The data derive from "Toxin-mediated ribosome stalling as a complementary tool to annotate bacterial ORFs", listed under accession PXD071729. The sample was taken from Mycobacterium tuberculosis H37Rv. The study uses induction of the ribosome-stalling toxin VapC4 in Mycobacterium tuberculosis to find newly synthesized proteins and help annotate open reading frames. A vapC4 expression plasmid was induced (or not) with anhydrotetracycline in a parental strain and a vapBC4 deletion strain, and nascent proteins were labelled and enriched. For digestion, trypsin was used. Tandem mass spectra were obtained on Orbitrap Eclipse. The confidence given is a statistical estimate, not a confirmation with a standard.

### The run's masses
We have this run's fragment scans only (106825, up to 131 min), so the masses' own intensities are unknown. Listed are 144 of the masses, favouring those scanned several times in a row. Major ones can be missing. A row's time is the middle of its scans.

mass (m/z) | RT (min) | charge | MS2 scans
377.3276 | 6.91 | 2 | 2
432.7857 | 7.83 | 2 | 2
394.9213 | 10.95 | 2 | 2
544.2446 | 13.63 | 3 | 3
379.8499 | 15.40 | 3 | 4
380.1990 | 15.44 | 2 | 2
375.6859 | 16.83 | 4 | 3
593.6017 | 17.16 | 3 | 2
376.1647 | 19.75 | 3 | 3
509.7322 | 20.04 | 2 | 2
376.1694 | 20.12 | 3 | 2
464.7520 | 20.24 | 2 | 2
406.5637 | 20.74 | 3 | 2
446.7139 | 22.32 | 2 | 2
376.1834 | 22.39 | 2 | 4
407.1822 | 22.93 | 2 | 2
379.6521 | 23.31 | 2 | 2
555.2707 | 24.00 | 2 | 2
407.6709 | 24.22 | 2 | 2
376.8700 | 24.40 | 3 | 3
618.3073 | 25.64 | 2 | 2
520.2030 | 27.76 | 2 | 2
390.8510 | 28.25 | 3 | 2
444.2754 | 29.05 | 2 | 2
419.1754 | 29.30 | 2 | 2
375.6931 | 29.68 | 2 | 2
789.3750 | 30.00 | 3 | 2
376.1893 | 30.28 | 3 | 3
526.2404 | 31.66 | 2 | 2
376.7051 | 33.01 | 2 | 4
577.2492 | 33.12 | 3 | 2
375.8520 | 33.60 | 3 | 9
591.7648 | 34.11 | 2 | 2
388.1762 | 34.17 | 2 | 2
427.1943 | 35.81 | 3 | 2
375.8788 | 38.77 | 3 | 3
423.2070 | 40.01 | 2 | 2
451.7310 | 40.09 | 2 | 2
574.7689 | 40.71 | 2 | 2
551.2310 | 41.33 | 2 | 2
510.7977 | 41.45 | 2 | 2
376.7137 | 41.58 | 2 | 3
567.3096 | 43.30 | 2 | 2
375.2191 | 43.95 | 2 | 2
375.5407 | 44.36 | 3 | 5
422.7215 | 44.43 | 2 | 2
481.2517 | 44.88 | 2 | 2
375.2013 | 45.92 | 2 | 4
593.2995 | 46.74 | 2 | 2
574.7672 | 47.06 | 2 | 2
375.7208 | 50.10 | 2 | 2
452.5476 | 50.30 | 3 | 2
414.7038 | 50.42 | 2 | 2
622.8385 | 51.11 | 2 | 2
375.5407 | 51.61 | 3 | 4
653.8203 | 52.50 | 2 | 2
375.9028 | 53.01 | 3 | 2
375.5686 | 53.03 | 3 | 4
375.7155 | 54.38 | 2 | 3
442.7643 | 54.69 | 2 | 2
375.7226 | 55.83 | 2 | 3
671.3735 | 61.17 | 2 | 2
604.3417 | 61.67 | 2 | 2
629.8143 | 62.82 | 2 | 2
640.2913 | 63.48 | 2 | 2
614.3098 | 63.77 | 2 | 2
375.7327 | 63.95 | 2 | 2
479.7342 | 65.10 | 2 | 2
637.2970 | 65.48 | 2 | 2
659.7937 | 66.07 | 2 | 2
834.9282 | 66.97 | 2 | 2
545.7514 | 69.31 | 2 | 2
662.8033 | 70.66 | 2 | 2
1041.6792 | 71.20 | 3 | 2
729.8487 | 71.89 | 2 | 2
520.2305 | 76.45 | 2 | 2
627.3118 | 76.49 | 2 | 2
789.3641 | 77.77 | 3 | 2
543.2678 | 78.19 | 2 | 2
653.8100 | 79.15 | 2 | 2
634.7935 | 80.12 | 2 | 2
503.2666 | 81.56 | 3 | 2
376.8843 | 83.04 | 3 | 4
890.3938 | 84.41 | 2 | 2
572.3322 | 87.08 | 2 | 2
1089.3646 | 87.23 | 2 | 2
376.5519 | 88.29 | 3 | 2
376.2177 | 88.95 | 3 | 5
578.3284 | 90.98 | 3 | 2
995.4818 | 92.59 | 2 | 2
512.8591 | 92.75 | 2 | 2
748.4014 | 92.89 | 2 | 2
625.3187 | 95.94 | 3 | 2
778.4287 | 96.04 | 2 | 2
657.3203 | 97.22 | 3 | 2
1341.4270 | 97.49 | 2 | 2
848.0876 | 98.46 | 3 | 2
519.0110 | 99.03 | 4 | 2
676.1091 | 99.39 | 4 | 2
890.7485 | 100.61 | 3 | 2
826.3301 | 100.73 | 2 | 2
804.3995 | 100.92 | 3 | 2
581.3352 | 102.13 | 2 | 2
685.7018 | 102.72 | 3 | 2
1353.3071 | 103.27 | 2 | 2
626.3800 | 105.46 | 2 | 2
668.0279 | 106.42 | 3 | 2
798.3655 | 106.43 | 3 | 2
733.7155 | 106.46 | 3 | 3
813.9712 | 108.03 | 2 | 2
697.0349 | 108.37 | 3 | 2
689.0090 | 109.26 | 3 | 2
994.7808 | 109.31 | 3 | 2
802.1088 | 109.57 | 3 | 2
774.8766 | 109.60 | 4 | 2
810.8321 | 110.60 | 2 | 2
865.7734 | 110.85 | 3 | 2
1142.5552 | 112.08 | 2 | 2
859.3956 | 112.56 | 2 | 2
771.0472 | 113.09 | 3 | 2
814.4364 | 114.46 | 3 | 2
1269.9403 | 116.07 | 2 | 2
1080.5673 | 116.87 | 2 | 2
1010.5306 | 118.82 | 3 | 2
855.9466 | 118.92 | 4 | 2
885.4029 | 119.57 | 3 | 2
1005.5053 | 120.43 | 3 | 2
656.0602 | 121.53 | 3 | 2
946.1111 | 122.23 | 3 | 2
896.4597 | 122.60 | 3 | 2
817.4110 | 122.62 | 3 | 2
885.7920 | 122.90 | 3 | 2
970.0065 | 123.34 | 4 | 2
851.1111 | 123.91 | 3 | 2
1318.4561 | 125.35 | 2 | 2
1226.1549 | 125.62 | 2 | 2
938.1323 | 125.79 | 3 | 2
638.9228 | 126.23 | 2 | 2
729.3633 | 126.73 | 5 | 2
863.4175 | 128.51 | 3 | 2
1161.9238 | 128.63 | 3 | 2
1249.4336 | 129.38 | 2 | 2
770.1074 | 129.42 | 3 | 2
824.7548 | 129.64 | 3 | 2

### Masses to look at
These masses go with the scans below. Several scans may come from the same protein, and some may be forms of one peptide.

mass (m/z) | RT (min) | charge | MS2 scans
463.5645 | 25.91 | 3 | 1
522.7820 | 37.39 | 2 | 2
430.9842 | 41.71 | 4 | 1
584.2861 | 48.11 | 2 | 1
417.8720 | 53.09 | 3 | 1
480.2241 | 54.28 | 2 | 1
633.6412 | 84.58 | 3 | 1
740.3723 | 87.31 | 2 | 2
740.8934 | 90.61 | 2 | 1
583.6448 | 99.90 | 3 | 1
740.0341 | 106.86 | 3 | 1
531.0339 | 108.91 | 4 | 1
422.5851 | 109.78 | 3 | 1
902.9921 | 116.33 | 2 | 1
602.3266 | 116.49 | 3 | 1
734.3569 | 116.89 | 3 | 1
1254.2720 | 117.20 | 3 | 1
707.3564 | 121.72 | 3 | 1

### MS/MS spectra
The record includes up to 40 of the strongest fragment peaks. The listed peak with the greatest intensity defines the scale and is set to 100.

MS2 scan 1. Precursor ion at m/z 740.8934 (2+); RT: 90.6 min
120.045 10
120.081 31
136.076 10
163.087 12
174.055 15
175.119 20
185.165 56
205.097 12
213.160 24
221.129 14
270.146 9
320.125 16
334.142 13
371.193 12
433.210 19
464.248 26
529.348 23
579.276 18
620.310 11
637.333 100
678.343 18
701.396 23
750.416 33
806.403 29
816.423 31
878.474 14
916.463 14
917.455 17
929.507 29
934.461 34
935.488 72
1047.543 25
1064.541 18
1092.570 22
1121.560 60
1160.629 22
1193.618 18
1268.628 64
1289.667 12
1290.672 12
Assigned peaks: [(175.119, "y1"), (637.333, "y5"), (750.416, "y6"), (878.474, "y7"), (935.488, "y8"), (1064.541, "y9"), (1121.560, "y10"), (1268.628, "y11"), (213.160, "b2"), (620.310, "y5-NH3"), (185.165, "a2"), (205.097, "int. FG"), (334.142, "int. FGE"), (433.210, "int. VFGE"), (120.081, "F immonium"), (136.076, "Y immonium")]
Shortlist:
1. LVFGEGQLPTTYR, very strong, 99%

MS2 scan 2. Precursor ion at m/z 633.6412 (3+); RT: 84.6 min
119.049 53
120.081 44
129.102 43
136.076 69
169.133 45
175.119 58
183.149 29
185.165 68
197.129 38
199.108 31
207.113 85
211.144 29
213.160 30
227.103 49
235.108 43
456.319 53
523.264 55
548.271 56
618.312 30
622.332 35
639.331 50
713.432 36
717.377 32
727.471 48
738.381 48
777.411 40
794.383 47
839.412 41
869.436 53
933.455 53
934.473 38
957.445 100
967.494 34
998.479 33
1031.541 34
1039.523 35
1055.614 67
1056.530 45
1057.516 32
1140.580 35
Assigned peaks: [(175.119, "y1"), (523.264, "y4"), (622.332, "y5"), (211.144, "b2"), (183.149, "a2"), (136.076, "Y immonium")]
Shortlist:
1. IPSEYGGLNMSQVAYNR, strong, 90%

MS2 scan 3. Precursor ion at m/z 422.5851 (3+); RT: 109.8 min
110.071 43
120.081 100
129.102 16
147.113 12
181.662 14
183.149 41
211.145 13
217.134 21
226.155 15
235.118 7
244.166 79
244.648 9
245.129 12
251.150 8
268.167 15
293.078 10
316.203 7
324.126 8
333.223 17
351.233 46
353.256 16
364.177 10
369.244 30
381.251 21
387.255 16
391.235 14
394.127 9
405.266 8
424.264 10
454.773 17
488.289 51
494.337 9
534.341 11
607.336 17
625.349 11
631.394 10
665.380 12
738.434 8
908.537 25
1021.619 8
Assigned peaks: [(147.113, "y1"), (244.166, "y2"), (391.235, "y3"), (488.289, "y4"), (244.648, "y4²⁺"), (625.349, "y5"), (738.434, "y6"), (908.537, "y8"), (454.773, "y8²⁺"), (1021.619, "y9"), (245.129, "b2"), (129.102, "y1-H2O"), (226.155, "y2-H2O"), (217.134, "a2"), (183.149, "int. PL-CO"), (211.145, "int. PL"), (235.118, "int. HP"), (251.150, "int. IH"), (268.167, "int. PLG"), (381.251, "int. PLGL"), (494.337, "int. PLGLI"), (631.394, "int. PLGLIH"), (110.071, "H immonium"), (120.081, "F immonium")]
Shortlist:
1. FPLGLIHPFPK, very strong, 99%

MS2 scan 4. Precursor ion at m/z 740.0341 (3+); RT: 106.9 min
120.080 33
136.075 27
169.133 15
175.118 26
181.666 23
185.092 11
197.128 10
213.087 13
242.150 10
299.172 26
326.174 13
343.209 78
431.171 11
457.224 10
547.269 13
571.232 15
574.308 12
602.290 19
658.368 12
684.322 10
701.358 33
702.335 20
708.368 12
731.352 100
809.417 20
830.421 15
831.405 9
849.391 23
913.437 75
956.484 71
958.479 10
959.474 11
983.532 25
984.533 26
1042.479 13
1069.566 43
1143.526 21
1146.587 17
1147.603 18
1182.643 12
Assigned peaks: [(175.118, "y1"), (343.209, "y3"), (602.290, "y6"), (701.358, "y7"), (913.437, "y9"), (457.224, "y9²⁺"), (1042.479, "y10"), (1143.526, "y11"), (431.171, "b5"), (849.391, "b9"), (242.150, "int. GAI"), (571.232, "int. PDVGSD"), (120.080, "F immonium")]
Shortlist:
1. C[Carbamidomethyl]AAGAISAFLLTEPDVGSDPAR, very strong, 99%
Further peaks fit a co-eluting peptide: FSRPGLPVEYLQVPSPSMGR [z=3] - y5 547.269, b6 658.368, y7 731.352, y8 830.421, y9 958.479, b9 983.532, b10 1146.587

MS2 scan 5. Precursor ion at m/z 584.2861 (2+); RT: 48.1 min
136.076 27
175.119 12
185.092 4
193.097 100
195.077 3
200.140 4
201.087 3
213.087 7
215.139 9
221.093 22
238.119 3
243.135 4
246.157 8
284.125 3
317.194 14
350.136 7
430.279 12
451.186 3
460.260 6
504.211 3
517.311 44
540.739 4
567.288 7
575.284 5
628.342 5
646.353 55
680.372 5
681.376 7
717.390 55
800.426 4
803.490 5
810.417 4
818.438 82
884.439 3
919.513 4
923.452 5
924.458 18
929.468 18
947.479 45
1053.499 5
Assigned peaks: [(175.119, "y1"), (246.157, "y2"), (317.194, "y3"), (430.279, "y4"), (517.311, "y5"), (646.353, "y6"), (717.390, "y7"), (818.438, "y8"), (947.479, "y9"), (221.093, "b2"), (350.136, "b3"), (451.186, "b4"), (628.342, "y6-H2O"), (800.426, "y8-H2O"), (929.468, "y9-H2O"), (504.211, "b5-H2O"), (193.097, "a2"), (575.284, "parent-H2O²⁺"), (201.087, "int. AE"), (136.076, "Y immonium")]
Shortlist:
1. GYETAESLAAR, very strong, 99%

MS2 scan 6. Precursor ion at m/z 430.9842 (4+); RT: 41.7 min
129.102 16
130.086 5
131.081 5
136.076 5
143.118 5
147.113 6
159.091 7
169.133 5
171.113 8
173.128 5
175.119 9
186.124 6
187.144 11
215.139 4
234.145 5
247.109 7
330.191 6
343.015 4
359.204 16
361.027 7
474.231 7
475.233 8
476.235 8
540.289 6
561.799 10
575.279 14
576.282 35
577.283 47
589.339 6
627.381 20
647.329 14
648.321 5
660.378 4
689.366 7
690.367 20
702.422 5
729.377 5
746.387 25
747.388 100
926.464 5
Assigned peaks: [(147.113, "y1"), (234.145, "y2"), (926.464, "y9"), (561.799, "y11²⁺"), (747.388, "y14²⁺"), (129.102, "y1-H2O"), (130.086, "y1-NH3"), (159.091, "W immonium")]
Shortlist:
1. VQWGKPVGQHEAVASK, strong, 90%

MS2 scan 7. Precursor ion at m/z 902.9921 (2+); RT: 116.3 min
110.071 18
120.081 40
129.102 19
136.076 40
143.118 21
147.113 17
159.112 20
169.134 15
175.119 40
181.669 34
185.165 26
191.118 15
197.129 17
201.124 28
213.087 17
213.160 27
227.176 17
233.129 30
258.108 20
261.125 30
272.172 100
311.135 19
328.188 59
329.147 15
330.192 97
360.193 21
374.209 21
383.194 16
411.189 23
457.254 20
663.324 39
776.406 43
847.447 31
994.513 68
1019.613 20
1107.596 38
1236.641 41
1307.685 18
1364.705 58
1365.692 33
Assigned peaks: [(175.119, "y1"), (663.324, "y6"), (776.406, "y7"), (847.447, "y8"), (994.513, "y9"), (1107.596, "y10"), (1236.641, "y11"), (1307.685, "y12"), (1364.705, "y13"), (213.160, "b2"), (328.188, "b3"), (185.165, "a2"), (201.124, "int. IS"), (258.108, "int. GAE"), (120.081, "F immonium")]
Shortlist:
1. IVDIGAELFAISAAC[Carbamidomethyl]VR, strong, 90%

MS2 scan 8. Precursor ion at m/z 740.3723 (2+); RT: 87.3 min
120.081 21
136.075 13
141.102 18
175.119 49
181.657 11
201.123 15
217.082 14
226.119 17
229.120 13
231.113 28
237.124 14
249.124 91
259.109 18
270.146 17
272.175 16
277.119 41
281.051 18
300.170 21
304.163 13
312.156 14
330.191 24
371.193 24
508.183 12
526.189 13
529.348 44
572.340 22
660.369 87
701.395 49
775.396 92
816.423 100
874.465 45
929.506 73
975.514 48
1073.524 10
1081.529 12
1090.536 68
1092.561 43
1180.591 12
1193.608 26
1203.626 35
Assigned peaks: [(175.119, "y1"), (304.163, "y2"), (660.369, "y6"), (775.396, "y7"), (874.465, "y8"), (975.514, "y9"), (1090.536, "y10"), (1203.626, "y11"), (277.119, "b2"), (259.109, "b2-H2O"), (249.124, "a2"), (201.123, "int. TV"), (217.082, "int. DT"), (229.120, "int. LD"), (120.081, "F immonium")]
Shortlist:
1. EFLDTVDGSVIER, very strong, 99%
Further peaks fit a co-eluting peptide: SSITYIDGDAGILR [z=2] - y5 529.348, y7 701.395, y8 816.423, y9 929.506

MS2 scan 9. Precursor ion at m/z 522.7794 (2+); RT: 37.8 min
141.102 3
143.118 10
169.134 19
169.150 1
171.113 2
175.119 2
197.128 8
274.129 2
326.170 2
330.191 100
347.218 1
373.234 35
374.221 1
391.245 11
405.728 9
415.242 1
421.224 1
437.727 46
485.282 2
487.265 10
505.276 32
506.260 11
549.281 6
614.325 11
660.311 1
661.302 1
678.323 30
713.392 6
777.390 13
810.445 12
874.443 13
Assigned peaks: [(175.119, "y1"), (421.224, "y3"), (549.281, "y4"), (678.323, "y5"), (777.390, "y6"), (874.443, "y7"), (437.727, "y7²⁺"), (487.265, "y8²⁺"), (171.113, "b2"), (485.282, "y4-CH4SO"), (614.325, "y5-CH4SO"), (660.311, "y5-H2O"), (661.302, "y5-NH3"), (713.392, "y6-CH4SO"), (810.445, "y7-CH4SO"), (405.728, "y7-CH4SO²⁺"), (143.118, "a2"), (326.170, "int. PVE")]
Shortlist:
1. AVPVEQM[Oxidation]VR, very strong, 99%

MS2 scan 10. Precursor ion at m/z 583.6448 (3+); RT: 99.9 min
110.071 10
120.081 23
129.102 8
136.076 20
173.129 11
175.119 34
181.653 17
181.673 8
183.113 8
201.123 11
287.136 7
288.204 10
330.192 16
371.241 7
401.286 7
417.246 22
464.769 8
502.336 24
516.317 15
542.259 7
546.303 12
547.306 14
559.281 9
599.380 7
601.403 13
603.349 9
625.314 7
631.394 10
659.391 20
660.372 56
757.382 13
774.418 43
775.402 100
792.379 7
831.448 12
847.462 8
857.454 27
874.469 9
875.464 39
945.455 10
Relative to scan 8, the neutral mass is about 269.18 Da heavier. Recurring here: that scan's y1, y6, y7 and y8. Moved by the same mass: scan 8's b2 to 546.303 (b4 here).
Assigned peaks: [(175.119, "y1"), (417.246, "y3"), (516.317, "y4"), (603.349, "y5"), (660.372, "y6"), (775.402, "y7"), (874.469, "y8"), (546.303, "b4"), (659.391, "b5"), (774.418, "b6"), (875.464, "b7"), (287.136, "y2-NH3"), (757.382, "b6-NH3"), (857.454, "b7-H2O"), (371.241, "a3"), (631.394, "a5"), (173.129, "int. TV-CO"), (183.113, "int. TV-H2O"), (201.123, "int. TV"), (120.081, "F immonium")]
Shortlist:
1. LREFLDTVDGSVIER, very strong, 99%

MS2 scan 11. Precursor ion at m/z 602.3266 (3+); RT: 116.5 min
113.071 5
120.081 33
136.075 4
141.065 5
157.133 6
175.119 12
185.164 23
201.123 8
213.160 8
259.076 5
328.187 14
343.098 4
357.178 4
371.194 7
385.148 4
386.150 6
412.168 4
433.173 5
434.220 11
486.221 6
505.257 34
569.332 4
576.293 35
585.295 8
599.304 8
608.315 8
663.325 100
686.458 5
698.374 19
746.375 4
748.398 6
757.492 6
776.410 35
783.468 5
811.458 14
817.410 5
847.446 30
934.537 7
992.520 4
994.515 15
Same neutral mass as scan 7, at another charge and at about the same time. Shared peaks include scan 7's b2, b3, y1, y6, y7, y8 and y9.
Assigned peaks: [(175.119, "y1"), (434.220, "y3"), (505.257, "y4"), (576.293, "y5"), (663.325, "y6"), (776.410, "y7"), (847.446, "y8"), (994.515, "y9"), (213.160, "b2"), (328.187, "b3"), (569.332, "b6"), (698.374, "b7"), (811.458, "b8"), (185.164, "a2"), (201.123, "int. IS"), (357.178, "int. DIGA"), (371.194, "int. IGAE"), (120.081, "F immonium")]
Shortlist:
1. IVDIGAELFAISAAC[Carbamidomethyl]VR, very strong, 99%

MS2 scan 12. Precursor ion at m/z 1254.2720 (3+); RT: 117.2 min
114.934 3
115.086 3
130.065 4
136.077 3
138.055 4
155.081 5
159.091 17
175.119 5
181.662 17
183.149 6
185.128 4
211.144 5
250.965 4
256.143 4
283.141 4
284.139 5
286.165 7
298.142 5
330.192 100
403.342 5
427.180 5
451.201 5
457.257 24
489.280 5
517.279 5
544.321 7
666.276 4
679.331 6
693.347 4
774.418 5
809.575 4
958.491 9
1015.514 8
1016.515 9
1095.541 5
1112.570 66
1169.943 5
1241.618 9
Assigned peaks: [(175.119, "y1"), (544.321, "y5"), (774.418, "y7"), (958.491, "y9"), (1015.514, "y10"), (1112.570, "y11"), (1241.618, "y12"), (451.201, "b3"), (1095.541, "y11-NH3"), (136.077, "Y immonium"), (159.091, "W immonium"), (1016.515, "y10 M+1")]
Shortlist:
1. YTWLEQGILDQSEGTGPWIASWEPGPSTEANLAR selected as M+1, weak, 60%
2. none of these, weak, 40%

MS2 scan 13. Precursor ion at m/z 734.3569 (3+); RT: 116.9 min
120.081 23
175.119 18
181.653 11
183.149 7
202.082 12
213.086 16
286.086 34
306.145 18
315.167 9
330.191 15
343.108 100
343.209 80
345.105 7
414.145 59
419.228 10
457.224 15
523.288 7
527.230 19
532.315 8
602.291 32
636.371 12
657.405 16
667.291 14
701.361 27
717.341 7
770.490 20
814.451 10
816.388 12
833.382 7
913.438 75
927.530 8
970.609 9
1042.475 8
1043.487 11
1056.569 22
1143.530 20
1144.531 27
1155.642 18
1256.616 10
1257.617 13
Relative to scan 4, this peptide measures about 17.03 Da lighter. Recurring here: that scan's y1, y3, y6, y7, y9, y9²⁺, y10 and y11. Moved by the same mass: that scan's b5 to 414.145.
Assigned peaks: [(175.119, "y1"), (343.209, "y3"), (602.291, "y6"), (701.361, "y7"), (816.388, "y8"), (913.438, "y9"), (457.224, "y9²⁺"), (1042.475, "y10"), (1143.530, "y11"), (1256.616, "y12"), (286.086, "b3"), (343.108, "b4"), (414.145, "b5"), (527.230, "b6"), (667.291, "b8-H2O"), (213.086, "int. PD"), (306.145, "int. SAF"), (419.228, "int. ISAF"), (120.081, "F immonium"), (1144.531, "y11 M+1"), (1257.617, "y12 M+1")]
Shortlist:
1. C[Pyro-carbamidomethyl]AAGAISAFLLTEPDVGSDPAR, moderate, 70%
2. none of these, very weak, 30%

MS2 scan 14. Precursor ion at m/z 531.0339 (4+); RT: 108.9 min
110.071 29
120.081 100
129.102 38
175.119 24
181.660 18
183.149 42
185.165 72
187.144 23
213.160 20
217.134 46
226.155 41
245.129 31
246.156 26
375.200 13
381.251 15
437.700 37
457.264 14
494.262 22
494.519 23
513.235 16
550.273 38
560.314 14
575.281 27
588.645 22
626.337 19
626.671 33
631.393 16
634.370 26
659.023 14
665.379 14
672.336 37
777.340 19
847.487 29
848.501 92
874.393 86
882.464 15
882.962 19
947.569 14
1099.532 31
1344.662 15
Against scan 3, this peptide measures about 855.37 Da heavier. Recurring here: scan 3's b2. Moved by the same mass, divided by the ion's charge: scan 3's y2 to 1099.532 (y10 here), y4²⁺ to 672.336 (y12²⁺ here), y8²⁺ to 882.464 (y16²⁺ here).
Assigned peaks: [(175.119, "y1"), (246.156, "y2"), (375.200, "y3"), (575.281, "y5"), (777.340, "y7"), (874.393, "y8"), (437.700, "y8²⁺"), (1099.532, "y10"), (550.273, "y10²⁺"), (672.336, "y12²⁺"), (882.464, "y16²⁺"), (588.645, "y16³⁺"), (626.337, "y17³⁺"), (245.129, "b2"), (217.134, "a2"), (226.155, "int. PK"), (381.251, "int. PLGL"), (631.393, "int. PLGLIH"), (110.071, "H immonium"), (120.081, "F immonium"), (626.671, "y17³⁺ M+1"), (882.962, "y16²⁺ M+1")]
Shortlist:
1. FPLGLIHPFPKPSDAEEAR, very strong, 99%

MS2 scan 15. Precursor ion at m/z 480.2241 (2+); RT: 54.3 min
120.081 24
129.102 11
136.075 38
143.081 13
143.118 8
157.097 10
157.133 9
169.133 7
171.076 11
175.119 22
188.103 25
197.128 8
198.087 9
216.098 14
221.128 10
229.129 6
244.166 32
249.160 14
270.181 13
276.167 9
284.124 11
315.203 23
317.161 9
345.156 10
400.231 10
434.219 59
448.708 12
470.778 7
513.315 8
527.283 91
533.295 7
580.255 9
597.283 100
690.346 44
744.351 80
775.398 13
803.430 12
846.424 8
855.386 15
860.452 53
Assigned peaks: [(175.119, "y1"), (434.219, "y4"), (597.283, "y5"), (744.351, "y6"), (216.098, "b2"), (229.129, "y2-NH3"), (580.255, "y5-NH3"), (198.087, "b2-H2O"), (345.156, "b3-H2O"), (188.103, "a2"), (120.081, "F immonium"), (136.075, "Y immonium")]
Shortlist:
1. NTFYGMAR, very strong, 99%
Further peaks fit a co-eluting peptide: VGLYPDAPK [z=2] - b2 157.097, y2 244.166, b3 270.181, y3 315.203, y5 527.283, y6 690.346, y7 803.430, y8 860.452

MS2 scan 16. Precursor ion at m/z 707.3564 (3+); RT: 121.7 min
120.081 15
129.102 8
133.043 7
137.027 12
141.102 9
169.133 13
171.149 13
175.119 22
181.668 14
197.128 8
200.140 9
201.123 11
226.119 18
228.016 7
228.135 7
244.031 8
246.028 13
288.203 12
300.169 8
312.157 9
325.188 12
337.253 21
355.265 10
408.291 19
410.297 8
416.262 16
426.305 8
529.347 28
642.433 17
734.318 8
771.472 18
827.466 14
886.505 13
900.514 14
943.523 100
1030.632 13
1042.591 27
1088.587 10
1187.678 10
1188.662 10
Assigned peaks: [(175.119, "y1"), (288.203, "y2"), (416.262, "y3"), (529.347, "y4"), (642.433, "y5"), (771.472, "y6"), (886.505, "y7"), (943.523, "y8"), (1042.591, "y9"), (300.169, "b2"), (734.318, "b6"), (133.043, "C(cam) immonium")]
Shortlist:
1. LWSSEMAC[Carbamidomethyl]LVGDELLQIR, very strong, 99%

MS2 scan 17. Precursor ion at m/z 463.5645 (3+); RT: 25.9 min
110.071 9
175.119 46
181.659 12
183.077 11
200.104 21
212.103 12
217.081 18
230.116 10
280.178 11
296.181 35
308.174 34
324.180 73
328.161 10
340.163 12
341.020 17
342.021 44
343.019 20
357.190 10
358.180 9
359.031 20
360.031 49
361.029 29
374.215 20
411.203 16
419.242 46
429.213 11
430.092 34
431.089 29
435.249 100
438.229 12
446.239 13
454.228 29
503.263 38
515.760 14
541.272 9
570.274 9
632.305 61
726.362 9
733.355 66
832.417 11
Assigned peaks: [(175.119, "y1"), (374.215, "y3"), (503.263, "y4"), (632.305, "y5"), (733.355, "y6"), (832.417, "y7"), (200.104, "b2"), (328.161, "b3"), (429.213, "b4"), (357.190, "y3-NH3"), (183.077, "b2-NH3"), (411.203, "b4-H2O")]
Shortlist:
1. AQQTQVTEEQAR, very strong, 99%

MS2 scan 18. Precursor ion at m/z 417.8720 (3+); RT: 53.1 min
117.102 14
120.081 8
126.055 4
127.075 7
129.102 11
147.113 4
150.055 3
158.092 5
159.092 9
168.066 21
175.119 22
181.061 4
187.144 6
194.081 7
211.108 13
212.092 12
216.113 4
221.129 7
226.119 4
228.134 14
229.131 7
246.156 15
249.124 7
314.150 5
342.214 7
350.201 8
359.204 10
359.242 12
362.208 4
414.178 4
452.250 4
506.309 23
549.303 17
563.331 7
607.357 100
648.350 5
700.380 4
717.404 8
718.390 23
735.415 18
Assigned peaks: [(147.113, "y1"), (452.250, "y4"), (549.303, "y5"), (129.102, "y1-H2O"), (120.081, "F immonium"), (159.092, "W immonium")]
Shortlist:
1. ESGWDKPSFAK, strong, 90%
Further peaks fit a co-eluting peptide: VQTFLAR [z=2] - y1 175.119, b2 228.134, y2 246.156, y3 359.242, y4 506.309, y5 607.357, y6 735.415

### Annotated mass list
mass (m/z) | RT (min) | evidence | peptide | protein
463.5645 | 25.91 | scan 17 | AQQTQVTEEQAR | fadE10
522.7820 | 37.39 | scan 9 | AVPVEQM[Oxidation]VR | fadE10
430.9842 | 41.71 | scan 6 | VQWGKPVGQHEAVASK | fadE10
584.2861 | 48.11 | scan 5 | GYETAESLAAR | fadE10
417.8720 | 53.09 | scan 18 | ESGWDKPSFAK | fadE10
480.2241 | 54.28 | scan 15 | NTFYGMAR | fadE10
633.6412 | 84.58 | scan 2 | IPSEYGGLNMSQVAYNR | fadE10
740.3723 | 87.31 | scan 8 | EFLDTVDGSVIER | fadE10
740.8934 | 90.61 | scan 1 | LVFGEGQLPTTYR | fadE10
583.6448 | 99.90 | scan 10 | LREFLDTVDGSVIER | fadE10
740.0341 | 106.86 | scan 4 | C[Carbamidomethyl]AAGAISAFLLTEPDVGSDPAR | fadE10
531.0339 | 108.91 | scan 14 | FPLGLIHPFPKPSDAEEAR | fadE10
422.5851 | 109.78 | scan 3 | FPLGLIHPFPK | fadE10
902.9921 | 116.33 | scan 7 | IVDIGAELFAISAAC[Carbamidomethyl]VR | fadE10
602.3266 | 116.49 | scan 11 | IVDIGAELFAISAAC[Carbamidomethyl]VR | fadE10
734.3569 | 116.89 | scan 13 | C[Pyro-carbamidomethyl]AAGAISAFLLTEPDVGSDPAR (uncertain) | fadE10, if the peptide is right
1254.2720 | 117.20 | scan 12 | YTWLEQGILDQSEGTGPWIASWEPGPSTEANLAR selected as M+1 (uncertain) | fadE10, if the peptide is right
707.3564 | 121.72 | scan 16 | LWSSEMAC[Carbamidomethyl]LVGDELLQIR | fadE10

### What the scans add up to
- Scans 1, 2, 3, 4, 5, 6, 7, 8, 9, 10, 11, 14, 15, 16, 17 and 18: 15 peptides of Probable acyl-CoA dehydrogenase FadE10 (fadE10, P9WQF7). These scans cover residues 2-13, 21-31, 38-56, 64-78, 100-116, 160-181, 317-332, 370-387, 391-401, 405-413, 475-487, 509-516 and 531-547 of its 650 residues. Scans 12 and 13 may belong here too.